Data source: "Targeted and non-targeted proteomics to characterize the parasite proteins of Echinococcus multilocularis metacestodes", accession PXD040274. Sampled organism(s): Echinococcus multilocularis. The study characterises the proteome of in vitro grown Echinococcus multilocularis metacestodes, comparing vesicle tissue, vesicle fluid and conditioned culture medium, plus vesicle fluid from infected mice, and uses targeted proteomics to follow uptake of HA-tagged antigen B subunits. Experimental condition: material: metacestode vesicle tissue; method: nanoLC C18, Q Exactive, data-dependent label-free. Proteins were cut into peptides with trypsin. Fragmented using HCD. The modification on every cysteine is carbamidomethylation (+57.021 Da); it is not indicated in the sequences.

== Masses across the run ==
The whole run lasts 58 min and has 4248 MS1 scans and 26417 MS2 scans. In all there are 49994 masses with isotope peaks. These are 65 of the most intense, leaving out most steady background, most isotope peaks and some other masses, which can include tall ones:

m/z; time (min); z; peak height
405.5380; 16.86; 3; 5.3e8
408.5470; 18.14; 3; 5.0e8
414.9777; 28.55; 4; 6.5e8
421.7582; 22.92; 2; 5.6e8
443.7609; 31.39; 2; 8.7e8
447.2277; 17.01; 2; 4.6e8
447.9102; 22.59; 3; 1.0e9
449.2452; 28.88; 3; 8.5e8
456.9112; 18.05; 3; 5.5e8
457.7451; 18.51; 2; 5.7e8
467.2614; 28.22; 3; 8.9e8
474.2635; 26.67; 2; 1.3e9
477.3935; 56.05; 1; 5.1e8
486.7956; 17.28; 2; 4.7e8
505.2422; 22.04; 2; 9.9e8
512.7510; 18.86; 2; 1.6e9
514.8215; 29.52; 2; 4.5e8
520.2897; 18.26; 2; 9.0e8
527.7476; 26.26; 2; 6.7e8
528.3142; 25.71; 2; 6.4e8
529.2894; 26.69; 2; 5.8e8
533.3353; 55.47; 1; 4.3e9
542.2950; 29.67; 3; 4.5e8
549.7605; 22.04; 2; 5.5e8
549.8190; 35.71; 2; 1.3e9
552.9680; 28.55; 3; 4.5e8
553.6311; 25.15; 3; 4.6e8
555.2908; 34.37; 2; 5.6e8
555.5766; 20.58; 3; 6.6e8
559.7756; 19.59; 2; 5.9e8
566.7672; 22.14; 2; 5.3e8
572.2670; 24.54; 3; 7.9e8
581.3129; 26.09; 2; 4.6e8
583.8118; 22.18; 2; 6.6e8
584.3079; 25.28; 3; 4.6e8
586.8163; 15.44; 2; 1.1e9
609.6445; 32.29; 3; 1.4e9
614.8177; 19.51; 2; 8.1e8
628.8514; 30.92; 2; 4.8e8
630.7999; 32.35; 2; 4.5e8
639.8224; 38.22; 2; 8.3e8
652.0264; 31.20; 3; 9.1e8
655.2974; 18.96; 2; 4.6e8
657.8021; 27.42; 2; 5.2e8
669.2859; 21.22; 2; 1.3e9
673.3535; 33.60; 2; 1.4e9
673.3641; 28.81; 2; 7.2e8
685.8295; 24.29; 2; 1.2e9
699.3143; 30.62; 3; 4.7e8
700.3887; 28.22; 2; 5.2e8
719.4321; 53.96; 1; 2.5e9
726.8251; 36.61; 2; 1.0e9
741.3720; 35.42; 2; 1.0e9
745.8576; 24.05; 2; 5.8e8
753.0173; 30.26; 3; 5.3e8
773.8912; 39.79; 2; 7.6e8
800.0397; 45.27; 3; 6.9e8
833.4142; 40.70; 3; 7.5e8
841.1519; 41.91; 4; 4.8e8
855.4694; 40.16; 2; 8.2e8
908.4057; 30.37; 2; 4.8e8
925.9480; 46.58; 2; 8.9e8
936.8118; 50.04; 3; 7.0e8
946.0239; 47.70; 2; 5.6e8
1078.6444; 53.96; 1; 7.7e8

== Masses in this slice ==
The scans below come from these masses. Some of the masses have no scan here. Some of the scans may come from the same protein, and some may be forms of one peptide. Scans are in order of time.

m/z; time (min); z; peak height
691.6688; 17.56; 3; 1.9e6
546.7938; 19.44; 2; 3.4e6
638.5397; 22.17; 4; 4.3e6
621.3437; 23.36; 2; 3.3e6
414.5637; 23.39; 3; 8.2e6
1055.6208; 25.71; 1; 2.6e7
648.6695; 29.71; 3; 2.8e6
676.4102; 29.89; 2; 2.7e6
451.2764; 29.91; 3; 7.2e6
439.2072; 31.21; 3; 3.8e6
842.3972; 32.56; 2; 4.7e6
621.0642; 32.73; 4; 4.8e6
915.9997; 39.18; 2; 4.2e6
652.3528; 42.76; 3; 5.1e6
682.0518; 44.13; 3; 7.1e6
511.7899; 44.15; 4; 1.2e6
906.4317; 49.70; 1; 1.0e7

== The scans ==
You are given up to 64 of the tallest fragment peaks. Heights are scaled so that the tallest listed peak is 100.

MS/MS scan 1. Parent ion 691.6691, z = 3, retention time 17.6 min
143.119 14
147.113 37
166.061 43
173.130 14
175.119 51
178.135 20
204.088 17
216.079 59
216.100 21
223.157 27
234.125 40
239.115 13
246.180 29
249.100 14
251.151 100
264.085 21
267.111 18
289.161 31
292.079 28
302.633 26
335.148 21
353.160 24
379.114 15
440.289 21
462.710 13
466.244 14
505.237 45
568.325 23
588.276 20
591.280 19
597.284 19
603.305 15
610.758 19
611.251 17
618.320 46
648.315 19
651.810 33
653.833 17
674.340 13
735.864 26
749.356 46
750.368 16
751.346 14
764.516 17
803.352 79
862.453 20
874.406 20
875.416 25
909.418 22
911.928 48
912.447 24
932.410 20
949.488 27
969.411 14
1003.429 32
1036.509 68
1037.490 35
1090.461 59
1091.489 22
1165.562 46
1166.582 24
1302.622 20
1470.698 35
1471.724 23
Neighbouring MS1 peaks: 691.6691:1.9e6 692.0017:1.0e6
Peak annotations:
- y1, 175.119
- internal SQ, 216.100
- a2, 223.157
- internal HE-CO, 239.115
- internal HE-H2O, 249.100
- b2, 251.151
- internal HE, 267.111
- y2, 289.161
- internal HSQ-H2O, 335.148
- internal HSQ, 353.160
- b4, 466.244
- y4, 505.237
- b11-H2O^2, 597.284
- b5, 603.305
- y5, 618.320
- y11^2, 651.810
- y13^2, 735.864
- y6, 749.356
- y7, 862.453
- y16^2, 911.928
- y8, 949.488
- y9, 1036.509
- b9, 1037.490
- y10, 1165.562
- y11, 1302.622
- y13, 1470.698
Top hit: LHSQHPAHESSLMISENR
Est. probability: 99%
From: Protein phosphatase 2C (A0A068Y1W5)

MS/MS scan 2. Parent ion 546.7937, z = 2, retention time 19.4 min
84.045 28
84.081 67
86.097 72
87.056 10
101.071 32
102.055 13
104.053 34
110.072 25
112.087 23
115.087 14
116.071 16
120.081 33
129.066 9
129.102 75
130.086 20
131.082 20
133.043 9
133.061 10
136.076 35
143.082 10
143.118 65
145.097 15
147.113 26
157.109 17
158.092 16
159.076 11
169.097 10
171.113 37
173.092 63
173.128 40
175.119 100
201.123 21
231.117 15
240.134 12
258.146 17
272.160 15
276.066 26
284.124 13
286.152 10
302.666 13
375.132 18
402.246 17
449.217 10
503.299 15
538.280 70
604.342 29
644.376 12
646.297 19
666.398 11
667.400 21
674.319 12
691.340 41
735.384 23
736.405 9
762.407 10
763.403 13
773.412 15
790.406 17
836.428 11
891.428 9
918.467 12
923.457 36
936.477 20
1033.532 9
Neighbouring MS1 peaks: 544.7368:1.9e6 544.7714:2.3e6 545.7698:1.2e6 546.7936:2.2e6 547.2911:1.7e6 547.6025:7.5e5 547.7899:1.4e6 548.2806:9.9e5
Peak annotations:
- imm. R-NH3, 112.087
- imm. F, 120.081
- a2, 131.082
- y1-H2O, 157.109
- y1-NH3, 158.092
- b2, 159.076
- y1, 175.119
- internal TVG-H2O, 240.134
- internal TVG, 258.146
- internal ATV, 272.160
- y3-NH3, 286.152
- y4, 402.246
- precursor-NH3^2, 538.280
- b8, 691.340
- b9, 790.406
- b11, 918.467
Top hit: SAAAFAATVGAR
Est. probability: 20%
Other candidates: RPNEHRQR - 15%
From: Zinc phosphodiesterase elac protein 1 (EmuJ_000149350, A0A087VZW8), if the peptide is right

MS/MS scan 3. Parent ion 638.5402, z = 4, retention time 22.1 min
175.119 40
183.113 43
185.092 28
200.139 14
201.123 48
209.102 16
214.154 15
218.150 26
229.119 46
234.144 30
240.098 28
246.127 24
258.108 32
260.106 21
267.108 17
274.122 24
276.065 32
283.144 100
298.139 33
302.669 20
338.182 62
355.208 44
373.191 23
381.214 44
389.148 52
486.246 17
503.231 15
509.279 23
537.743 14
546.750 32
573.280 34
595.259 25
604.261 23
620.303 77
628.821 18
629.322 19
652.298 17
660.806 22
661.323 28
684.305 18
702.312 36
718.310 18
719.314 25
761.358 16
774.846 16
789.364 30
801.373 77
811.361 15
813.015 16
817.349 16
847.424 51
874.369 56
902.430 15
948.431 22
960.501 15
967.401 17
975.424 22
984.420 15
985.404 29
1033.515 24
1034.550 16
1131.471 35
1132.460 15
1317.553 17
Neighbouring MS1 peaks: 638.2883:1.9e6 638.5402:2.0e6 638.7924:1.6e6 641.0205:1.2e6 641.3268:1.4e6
Peak annotations:
- y2-H2O, 200.139
- a2, 201.123
- y2, 218.150
- b2, 229.119
- y3-NH3, 338.182
- y3, 355.208
- internal CLV, 373.191
- b3, 389.148
- y4, 486.246
- y5, 573.280
- b12^2, 660.806
- y6-H2O, 684.305
- y6, 702.312
- y13-NH3^2, 719.314
- b14^2, 774.846
- y22^3, 813.015
- y7, 817.349
- y8, 874.369
- y18^2, 975.424
- y9-H2O, 984.420
- y9-NH3, 985.404
- y10, 1131.471
- y12, 1317.553
Top hit: LDCLVHEATGHSVEQGDESMHAK with an M+1 precursor
Est. probability: 99%
From: Zinc phosphodiesterase elac protein 1 (EmuJ_000149350, A0A087VZW8)

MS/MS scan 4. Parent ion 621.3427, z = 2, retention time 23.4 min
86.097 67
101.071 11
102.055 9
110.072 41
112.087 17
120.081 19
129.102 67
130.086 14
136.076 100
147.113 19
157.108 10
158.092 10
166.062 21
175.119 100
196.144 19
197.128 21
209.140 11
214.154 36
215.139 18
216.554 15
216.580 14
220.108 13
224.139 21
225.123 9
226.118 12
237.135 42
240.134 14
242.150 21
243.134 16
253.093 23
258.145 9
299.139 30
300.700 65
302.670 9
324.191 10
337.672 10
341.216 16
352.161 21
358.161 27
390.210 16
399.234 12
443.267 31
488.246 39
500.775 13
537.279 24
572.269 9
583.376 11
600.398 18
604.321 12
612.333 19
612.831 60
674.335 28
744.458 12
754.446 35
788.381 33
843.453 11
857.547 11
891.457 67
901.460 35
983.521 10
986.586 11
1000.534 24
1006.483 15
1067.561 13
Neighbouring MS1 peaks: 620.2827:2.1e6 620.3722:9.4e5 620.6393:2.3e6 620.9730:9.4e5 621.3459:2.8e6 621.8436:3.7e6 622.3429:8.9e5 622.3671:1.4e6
Peak annotations:
- imm. L/I, 86.097
- a1, 101.071
- imm. H, 110.072
- imm. R-NH3, 112.087
- imm. F, 120.081
- y1-H2O, 157.108
- y1-NH3, 158.092
- y1, 175.119
- a2, 214.154
- b2-H2O, 224.139
- b2-NH3, 225.123
- b2, 242.150
- b3-NH3, 324.191
- y5^2, 337.672
- b3, 341.216
- y3, 390.210
- y8^2, 500.775
- y4, 537.279
- precursor-H2O^2, 612.333
- precursor-NH3^2, 612.831
- y5, 674.335
- y6, 788.381
- y7, 901.460
- y8, 1000.534
- b9, 1067.561
Top hit: QLVLNHFSQR
Est. probability: 99%
From: Zinc phosphodiesterase elac protein 1 (EmuJ_000149350, A0A087VZW8)

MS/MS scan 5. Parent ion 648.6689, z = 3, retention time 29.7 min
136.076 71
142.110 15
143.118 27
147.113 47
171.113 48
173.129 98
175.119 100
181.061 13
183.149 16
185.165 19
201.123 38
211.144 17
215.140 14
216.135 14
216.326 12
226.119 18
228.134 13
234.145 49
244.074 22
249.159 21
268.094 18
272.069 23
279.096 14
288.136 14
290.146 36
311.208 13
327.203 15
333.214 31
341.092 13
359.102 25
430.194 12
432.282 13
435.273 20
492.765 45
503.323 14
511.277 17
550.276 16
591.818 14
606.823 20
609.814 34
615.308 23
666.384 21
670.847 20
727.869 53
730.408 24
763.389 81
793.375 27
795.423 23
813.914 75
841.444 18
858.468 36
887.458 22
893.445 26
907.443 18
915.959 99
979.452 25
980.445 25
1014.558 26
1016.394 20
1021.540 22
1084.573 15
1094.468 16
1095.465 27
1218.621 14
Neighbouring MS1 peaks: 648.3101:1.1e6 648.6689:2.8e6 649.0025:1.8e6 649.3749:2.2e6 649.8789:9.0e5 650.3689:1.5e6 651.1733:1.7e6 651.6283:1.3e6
Peak annotations:
- a2, 143.118
- b2, 171.113
- y1, 175.119
- y2, 290.146
- y8^2, 492.765
- y9^2, 550.276
- y10^2, 606.823
- y5, 615.308
- y11^2, 670.847
- y12^2, 727.869
- y13^2, 763.389
- y14^2, 813.914
- y16-NH3^2, 907.443
- y16^2, 915.959
Top hit: IGFTANQLDVNRPVEDR
Est. probability: 99%
From: Protein phosphatase 2C (A0A068Y1W5)
Probable co-eluting peptide: ECSLDGEKDIEYAVVSK, charge 3, m/z 647.98; its peaks: y1 147.113, y2 234.145, y3 333.214, y4 432.282, y5 503.323, y6 666.384, y7 795.423

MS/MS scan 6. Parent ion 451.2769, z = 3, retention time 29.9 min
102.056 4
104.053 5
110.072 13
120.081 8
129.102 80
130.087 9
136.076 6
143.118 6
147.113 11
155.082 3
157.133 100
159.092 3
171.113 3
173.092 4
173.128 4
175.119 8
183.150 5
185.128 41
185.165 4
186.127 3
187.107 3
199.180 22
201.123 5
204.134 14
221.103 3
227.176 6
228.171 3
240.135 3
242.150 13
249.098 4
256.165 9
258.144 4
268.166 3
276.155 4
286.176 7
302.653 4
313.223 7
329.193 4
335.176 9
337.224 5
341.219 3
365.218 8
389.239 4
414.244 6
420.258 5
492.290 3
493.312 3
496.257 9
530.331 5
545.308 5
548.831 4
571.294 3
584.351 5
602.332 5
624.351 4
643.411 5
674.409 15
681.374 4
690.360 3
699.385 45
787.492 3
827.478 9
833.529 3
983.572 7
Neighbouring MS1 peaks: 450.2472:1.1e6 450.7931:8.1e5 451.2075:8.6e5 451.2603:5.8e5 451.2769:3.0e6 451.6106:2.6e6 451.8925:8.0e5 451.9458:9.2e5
Peak annotations:
- imm. M, 104.053
- y1-H2O, 129.102
- y1-NH3, 130.087
- internal LG-CO, 143.118
- y1, 147.113
- internal PG, 155.082
- a2, 157.133
- internal LG, 171.113
- b2, 185.128
- y2-NH3, 187.107
- y2, 204.134
- a3, 228.171
- internal ALG, 242.150
- b3, 256.165
- internal GPL, 268.166
- y3, 335.176
- internal ALGV, 341.219
- internal PGPL, 365.218
- y8^2, 414.244
- y10^2, 492.290
- internal PGPLM, 496.257
- y5, 545.308
- y11^2, 548.831
- y12^2, 584.351
- y6, 602.332
- y7, 699.385
- y8, 827.478
- y10, 983.572
Top hit: AIALGVKPGPLMGK
Est. probability: 99%
From: Zinc phosphodiesterase elac protein 1 (EmuJ_000149350, A0A087VZW8)

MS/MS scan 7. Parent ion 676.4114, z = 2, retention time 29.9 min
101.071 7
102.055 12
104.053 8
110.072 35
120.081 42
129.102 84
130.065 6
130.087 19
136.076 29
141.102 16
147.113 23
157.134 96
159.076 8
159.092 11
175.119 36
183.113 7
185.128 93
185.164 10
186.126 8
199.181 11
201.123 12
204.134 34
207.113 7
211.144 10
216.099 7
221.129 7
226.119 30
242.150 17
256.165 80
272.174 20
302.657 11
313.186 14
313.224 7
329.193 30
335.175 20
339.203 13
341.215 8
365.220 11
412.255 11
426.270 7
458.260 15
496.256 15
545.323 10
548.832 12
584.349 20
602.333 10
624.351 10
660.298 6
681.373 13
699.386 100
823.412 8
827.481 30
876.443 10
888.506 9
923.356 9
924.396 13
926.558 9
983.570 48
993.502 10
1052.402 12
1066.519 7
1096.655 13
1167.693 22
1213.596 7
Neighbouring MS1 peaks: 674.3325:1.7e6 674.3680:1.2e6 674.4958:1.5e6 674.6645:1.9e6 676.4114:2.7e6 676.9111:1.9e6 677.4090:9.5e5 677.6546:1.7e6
Same neutral mass as scan 6, at another charge and at about the same time. The peaks in common include that scan's y2, y3, y6, y7, y8, y10, y11^2 and y12^2.
Peak annotations:
- imm. M, 104.053
- y1-H2O, 129.102
- y1-NH3, 130.087
- y1, 147.113
- a2, 157.134
- b2, 185.128
- y2-H2O, 186.126
- y2, 204.134
- internal PL, 211.144
- internal ALG, 242.150
- b3, 256.165
- y3, 335.175
- internal PGPL, 365.220
- b5, 426.270
- internal PGPLM, 496.256
- y11^2, 548.832
- y12^2, 584.349
- y6, 602.333
- y7, 699.386
- y8, 827.481
- y10, 983.570
- y11, 1096.655
- y12, 1167.693
Top hit: AIALGVKPGPLMGK
Est. probability: 99%
From: Zinc phosphodiesterase elac protein 1 (EmuJ_000149350, A0A087VZW8)

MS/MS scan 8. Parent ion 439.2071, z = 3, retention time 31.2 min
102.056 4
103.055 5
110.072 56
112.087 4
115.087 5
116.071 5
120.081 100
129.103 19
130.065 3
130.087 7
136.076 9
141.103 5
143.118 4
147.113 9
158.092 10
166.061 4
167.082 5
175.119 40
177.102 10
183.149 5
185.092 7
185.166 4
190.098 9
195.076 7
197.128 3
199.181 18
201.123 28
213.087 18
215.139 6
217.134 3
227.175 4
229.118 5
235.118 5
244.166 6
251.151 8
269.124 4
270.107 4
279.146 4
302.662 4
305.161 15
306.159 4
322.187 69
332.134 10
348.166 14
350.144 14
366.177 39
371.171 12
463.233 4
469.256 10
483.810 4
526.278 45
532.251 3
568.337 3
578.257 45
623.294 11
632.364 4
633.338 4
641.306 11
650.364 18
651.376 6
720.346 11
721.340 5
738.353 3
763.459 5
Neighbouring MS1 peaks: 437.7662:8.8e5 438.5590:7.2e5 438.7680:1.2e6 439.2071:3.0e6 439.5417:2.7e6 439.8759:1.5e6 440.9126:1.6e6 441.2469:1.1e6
Peak annotations:
- imm. H, 110.072
- imm. R-NH3, 112.087
- imm. F, 120.081
- y1-NH3, 158.092
- y1, 175.119
- internal PD-CO, 185.092
- a2, 201.123
- internal PD, 213.087
- b2, 229.118
- internal HP, 235.118
- internal IH, 251.151
- internal PDG, 270.107
- y2-NH3, 305.161
- y2, 322.187
- b3-H2O, 348.166
- internal HPD, 350.144
- b3, 366.177
- b4, 463.233
- y3, 469.256
- y4, 526.278
- b5, 578.257
- y5-H2O, 623.294
- y5, 641.306
- y6-H2O, 720.346
- y6, 738.353
Top hit: DIHPDPDGFFR
Est. probability: 99%
From: Zinc phosphodiesterase elac protein 1 (EmuJ_000149350, A0A087VZW8)

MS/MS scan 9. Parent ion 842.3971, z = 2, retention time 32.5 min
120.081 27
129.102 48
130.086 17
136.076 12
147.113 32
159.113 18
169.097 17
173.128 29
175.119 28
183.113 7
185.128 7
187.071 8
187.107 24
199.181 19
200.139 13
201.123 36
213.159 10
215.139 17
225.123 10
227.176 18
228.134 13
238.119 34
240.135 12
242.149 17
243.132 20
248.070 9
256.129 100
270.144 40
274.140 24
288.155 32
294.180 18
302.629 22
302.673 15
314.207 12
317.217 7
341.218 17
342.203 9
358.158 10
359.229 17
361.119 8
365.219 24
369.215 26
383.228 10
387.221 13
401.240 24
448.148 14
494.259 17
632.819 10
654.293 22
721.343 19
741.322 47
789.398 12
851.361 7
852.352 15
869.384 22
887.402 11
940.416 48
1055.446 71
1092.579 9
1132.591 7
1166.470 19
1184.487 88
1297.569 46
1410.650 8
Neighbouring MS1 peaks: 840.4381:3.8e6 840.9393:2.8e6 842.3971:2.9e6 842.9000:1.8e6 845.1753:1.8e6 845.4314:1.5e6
Peak annotations:
- imm. F, 120.081
- y1-H2O, 129.102
- y1-NH3, 130.086
- y1, 147.113
- a2, 159.113
- b2-H2O, 169.097
- internal SL-CO, 173.128
- internal SL-H2O, 183.113
- internal DA, 187.071
- b2, 187.107
- internal LL-CO, 199.181
- internal SL, 201.123
- internal LE-CO, 215.139
- internal LE-H2O, 225.123
- internal LL, 227.176
- internal LE, 243.132
- internal SC, 248.070
- b3-H2O, 256.129
- internal SSL-H2O, 270.144
- b3, 274.140
- internal SSL, 288.155
- y2, 294.180
- internal SLL, 314.207
- internal LED, 358.158
- a4, 359.229
- internal CEA, 361.119
- y3, 365.219
- b4-H2O, 369.215
- b4, 387.221
- internal SSLL, 401.240
- internal SCEA, 448.148
- y4, 494.259
- y5, 654.293
- y6, 741.322
- y7-H2O, 851.361
- y7-NH3, 852.352
- y7, 869.384
- y8, 940.416
- y9, 1055.446
- y10-H2O, 1166.470
- y10, 1184.487
- y11, 1297.569
- y12, 1410.650
Top hit: VSSLLEDAQSCEAFK
Est. probability: 99%
From: Zinc phosphodiesterase elac protein 1 (EmuJ_000149350, A0A087VZW8)

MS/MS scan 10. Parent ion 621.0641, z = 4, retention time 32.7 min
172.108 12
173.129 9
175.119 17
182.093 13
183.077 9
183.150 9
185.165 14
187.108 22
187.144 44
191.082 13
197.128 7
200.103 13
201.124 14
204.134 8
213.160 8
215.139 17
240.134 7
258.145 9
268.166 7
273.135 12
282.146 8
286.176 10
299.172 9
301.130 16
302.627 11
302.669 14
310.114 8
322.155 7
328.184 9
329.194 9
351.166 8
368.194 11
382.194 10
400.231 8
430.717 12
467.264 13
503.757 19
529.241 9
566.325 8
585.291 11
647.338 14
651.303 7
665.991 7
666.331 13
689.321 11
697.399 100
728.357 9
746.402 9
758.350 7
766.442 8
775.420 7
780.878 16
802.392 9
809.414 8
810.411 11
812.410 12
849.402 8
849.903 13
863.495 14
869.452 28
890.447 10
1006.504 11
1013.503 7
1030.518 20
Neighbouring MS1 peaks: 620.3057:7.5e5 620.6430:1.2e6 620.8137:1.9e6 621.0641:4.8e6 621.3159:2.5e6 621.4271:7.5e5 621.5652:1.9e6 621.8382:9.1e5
Peak annotations:
- a2, 172.108
- internal SL-CO, 173.129
- y1, 175.119
- b2-H2O, 182.093
- b2-NH3, 183.077
- internal VS, 187.108
- b2, 200.103
- internal SL, 201.124
- internal AVS-H2O, 240.134
- internal AVS, 258.145
- internal VSV-H2O, 268.166
- internal HY-CO, 273.135
- b3-NH3, 282.146
- internal VSV, 286.176
- b3, 299.172
- internal HY, 301.130
- internal HGD, 310.114
- y3, 329.194
- b4-H2O, 368.194
- y4, 400.231
- b5-H2O, 467.264
- y10^2, 503.757
- internal HYLD, 529.241
- b6-H2O, 566.325
- y11^2, 585.291
- b12-H2O^2, 647.338
- y18^3, 665.991
- y18^3 13C, 666.331
- y7, 697.399
- y14^2, 780.878
- y15^2, 849.402
- y15^2 13C, 849.903
- y9, 869.452
- y10, 1006.504
Top hit: QAVSVVAQHYLDYHGDPSLAGPR with an M+1 precursor
Est. probability: 99%
From: Protein phosphatase 2C (A0A068Y1W5)

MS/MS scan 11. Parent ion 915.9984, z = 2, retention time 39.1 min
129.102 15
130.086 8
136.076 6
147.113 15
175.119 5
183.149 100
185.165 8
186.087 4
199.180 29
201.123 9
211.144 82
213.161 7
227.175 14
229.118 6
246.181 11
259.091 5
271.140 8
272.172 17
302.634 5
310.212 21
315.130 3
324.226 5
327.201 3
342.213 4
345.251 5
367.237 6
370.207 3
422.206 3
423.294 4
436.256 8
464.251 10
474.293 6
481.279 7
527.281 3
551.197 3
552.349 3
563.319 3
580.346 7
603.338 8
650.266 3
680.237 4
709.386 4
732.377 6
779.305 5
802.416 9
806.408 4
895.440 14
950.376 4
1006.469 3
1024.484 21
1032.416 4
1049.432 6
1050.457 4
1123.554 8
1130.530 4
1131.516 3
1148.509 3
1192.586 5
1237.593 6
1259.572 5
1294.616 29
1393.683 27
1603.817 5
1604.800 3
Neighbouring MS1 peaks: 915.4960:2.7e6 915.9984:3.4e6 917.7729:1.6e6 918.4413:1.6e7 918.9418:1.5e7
Peak annotations:
- y1-H2O, 129.102
- y1-NH3, 130.086
- imm. Y, 136.076
- y1, 147.113
- a2, 199.180
- b2, 227.175
- y2, 246.181
- internal VGN, 271.140
- internal PIV, 310.212
- b3, 324.226
- y3, 345.251
- internal PIVG, 367.237
- internal VGNV, 370.207
- internal IPIV, 423.294
- y4, 474.293
- internal PIVGN, 481.279
- internal EYEE, 551.197
- internal PIVGNV, 580.346
- y5, 603.338
- y6, 732.377
- y14^2, 802.416
- y7, 895.440
- y8-H2O, 1006.469
- y8, 1024.484
- y9, 1123.554
- y10, 1237.593
- y11, 1294.616
- y12, 1393.683
- y14, 1603.817
Top hit: IIPIVGNVEYEEEVVK with an M+1 precursor
Est. probability: 99%
From: Zinc phosphodiesterase elac protein 1 (EmuJ_000149350, A0A087VZW8)

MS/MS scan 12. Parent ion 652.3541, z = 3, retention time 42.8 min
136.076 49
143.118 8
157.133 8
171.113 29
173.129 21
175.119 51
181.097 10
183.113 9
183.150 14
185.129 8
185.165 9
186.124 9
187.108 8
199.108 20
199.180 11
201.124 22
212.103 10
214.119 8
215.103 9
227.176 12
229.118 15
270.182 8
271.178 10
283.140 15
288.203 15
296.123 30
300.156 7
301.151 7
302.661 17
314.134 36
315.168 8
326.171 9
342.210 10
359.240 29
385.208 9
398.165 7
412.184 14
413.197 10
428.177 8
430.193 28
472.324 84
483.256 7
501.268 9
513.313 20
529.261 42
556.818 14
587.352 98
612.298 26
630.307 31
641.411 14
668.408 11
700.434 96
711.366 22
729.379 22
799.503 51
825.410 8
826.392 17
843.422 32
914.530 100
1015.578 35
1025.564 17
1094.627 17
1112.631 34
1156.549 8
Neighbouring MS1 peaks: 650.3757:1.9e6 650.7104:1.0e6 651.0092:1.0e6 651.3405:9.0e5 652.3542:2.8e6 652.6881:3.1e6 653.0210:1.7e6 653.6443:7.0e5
Peak annotations:
- internal IA-CO, 157.133
- internal PT-CO, 171.113
- internal VT-CO, 173.129
- y1, 175.119
- internal PT-H2O, 181.097
- internal VT-H2O, 183.113
- internal IA, 185.129
- internal GK, 186.124
- internal DV-CO, 187.108
- internal PT, 199.108
- internal VT, 201.124
- internal NP, 212.103
- internal VN, 214.119
- internal DV, 215.103
- internal EV, 229.118
- y2-NH3, 271.178
- b3-H2O, 283.140
- y2, 288.203
- internal PTD-H2O, 296.123
- internal DIA, 300.156
- b3, 301.151
- internal PTD, 314.134
- internal GKE, 315.168
- y3-NH3, 342.210
- y3, 359.240
- b4-H2O, 412.184
- internal NPTD, 428.177
- b4, 430.193
- y4, 472.324
- a5, 501.268
- b5, 529.261
- y10^2, 556.818
- y5, 587.352
- b6-H2O, 612.298
- b6, 630.307
- y6, 700.434
- b7-H2O, 711.366
- b7, 729.379
- y7, 799.503
- b8-H2O, 825.410
- b8-NH3, 826.392
- b8, 843.422
- y8, 914.530
- y9, 1015.578
- y10-H2O, 1094.627
- y10, 1112.631
- b11, 1156.549
Top hit: DGKEVTVNPTDVLDIALR
Est. probability: 99%
From: Zinc phosphodiesterase elac protein 1 (EmuJ_000149350, A0A087VZW8)

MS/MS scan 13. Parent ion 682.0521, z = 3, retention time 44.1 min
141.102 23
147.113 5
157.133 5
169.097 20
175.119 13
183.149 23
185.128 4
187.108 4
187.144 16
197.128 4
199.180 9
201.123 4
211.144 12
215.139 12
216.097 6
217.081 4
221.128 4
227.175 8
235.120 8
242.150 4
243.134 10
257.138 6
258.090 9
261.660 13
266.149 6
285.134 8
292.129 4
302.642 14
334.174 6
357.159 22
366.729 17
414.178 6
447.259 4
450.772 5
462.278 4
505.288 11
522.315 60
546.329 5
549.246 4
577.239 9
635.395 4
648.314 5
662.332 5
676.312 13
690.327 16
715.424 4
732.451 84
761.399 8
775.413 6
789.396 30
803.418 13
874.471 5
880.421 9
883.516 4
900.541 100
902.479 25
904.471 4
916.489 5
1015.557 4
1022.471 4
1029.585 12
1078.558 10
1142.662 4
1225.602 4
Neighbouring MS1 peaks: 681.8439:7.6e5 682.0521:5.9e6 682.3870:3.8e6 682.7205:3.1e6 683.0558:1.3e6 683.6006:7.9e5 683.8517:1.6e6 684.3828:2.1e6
Peak annotations:
- internal PA-CO, 141.102
- internal PA, 169.097
- y1, 175.119
- internal PL-CO, 183.149
- b2, 197.128
- internal LL-CO, 199.180
- internal PL, 211.144
- internal LE-CO, 215.139
- internal LL, 227.175
- internal PH, 235.120
- internal LE, 243.134
- internal PC, 258.090
- y4^2, 261.660
- internal PAP, 266.149
- internal GYL, 334.174
- b3, 357.159
- y6^2, 366.729
- internal PCVG, 414.178
- internal GYLL, 447.259
- y8^2, 450.772
- y4-NH3, 505.288
- y4, 522.315
- internal PCVGY, 577.239
- y5, 635.395
- a6, 648.314
- b6, 676.312
- internal PCVGYL, 690.327
- y6-NH3, 715.424
- y6, 732.451
- a7, 761.399
- b7, 789.396
- y8-NH3, 883.516
- y8, 900.541
- b8, 902.479
- b9, 1015.557
- y9, 1029.585
- y10, 1142.662
Top hit: VPCVGYLLLEPAPLPHLR
Est. probability: 98%
From: Zinc phosphodiesterase elac protein 1 (EmuJ_000149350, A0A087VZW8)

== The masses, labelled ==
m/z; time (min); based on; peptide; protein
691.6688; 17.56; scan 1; LHSQHPAHESSLMISENR; Protein phosphatase 2C (A0A068Y1W5)
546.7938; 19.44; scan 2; SAAAFAATVGAR (only a guess); Zinc phosphodiesterase elac protein 1 (A0A087VZW8), if the peptide is right
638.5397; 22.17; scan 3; LDCLVHEATGHSVEQGDESMHAK with an M+1 precursor; Zinc phosphodiesterase elac protein 1 (A0A087VZW8)
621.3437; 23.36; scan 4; QLVLNHFSQR; Zinc phosphodiesterase elac protein 1 (A0A087VZW8)
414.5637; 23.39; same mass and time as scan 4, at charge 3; QLVLNHFSQR; Zinc phosphodiesterase elac protein 1 (A0A087VZW8)
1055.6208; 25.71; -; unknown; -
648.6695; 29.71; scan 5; IGFTANQLDVNRPVEDR; Protein phosphatase 2C (A0A068Y1W5)
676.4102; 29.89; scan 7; AIALGVKPGPLMGK; Zinc phosphodiesterase elac protein 1 (A0A087VZW8)
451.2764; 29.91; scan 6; AIALGVKPGPLMGK; Zinc phosphodiesterase elac protein 1 (A0A087VZW8)
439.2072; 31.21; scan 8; DIHPDPDGFFR; Zinc phosphodiesterase elac protein 1 (A0A087VZW8)
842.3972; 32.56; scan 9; VSSLLEDAQSCEAFK; Zinc phosphodiesterase elac protein 1 (A0A087VZW8)
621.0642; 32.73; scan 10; QAVSVVAQHYLDYHGDPSLAGPR with an M+1 precursor; Protein phosphatase 2C (A0A068Y1W5)
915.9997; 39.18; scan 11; IIPIVGNVEYEEEVVK with an M+1 precursor; Zinc phosphodiesterase elac protein 1 (A0A087VZW8)
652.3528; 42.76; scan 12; DGKEVTVNPTDVLDIALR; Zinc phosphodiesterase elac protein 1 (A0A087VZW8)
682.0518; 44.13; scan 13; VPCVGYLLLEPAPLPHLR; Zinc phosphodiesterase elac protein 1 (A0A087VZW8)
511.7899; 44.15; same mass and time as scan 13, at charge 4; VPCVGYLLLEPAPLPHLR; Zinc phosphodiesterase elac protein 1 (A0A087VZW8)
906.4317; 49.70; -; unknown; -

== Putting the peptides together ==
- Scans 1, 5 and 10: 3 peptides of Protein phosphatase 2C (A0A068Y1W5). These scans cover residues 76-92, 433-450 and 533-555 of its 604 residues.
- Scans 3, 4, 6, 7, 8, 9, 11, 12 and 13: 8 peptides of Zinc phosphodiesterase elac protein 1 (EmuJ_000149350, A0A087VZW8). These scans cover residues 92-102, 130-147, 151-164, 176-193, 240-262, 281-290, 310-324 and 335-350 of its 361 residues. Scan 2 may belong here too.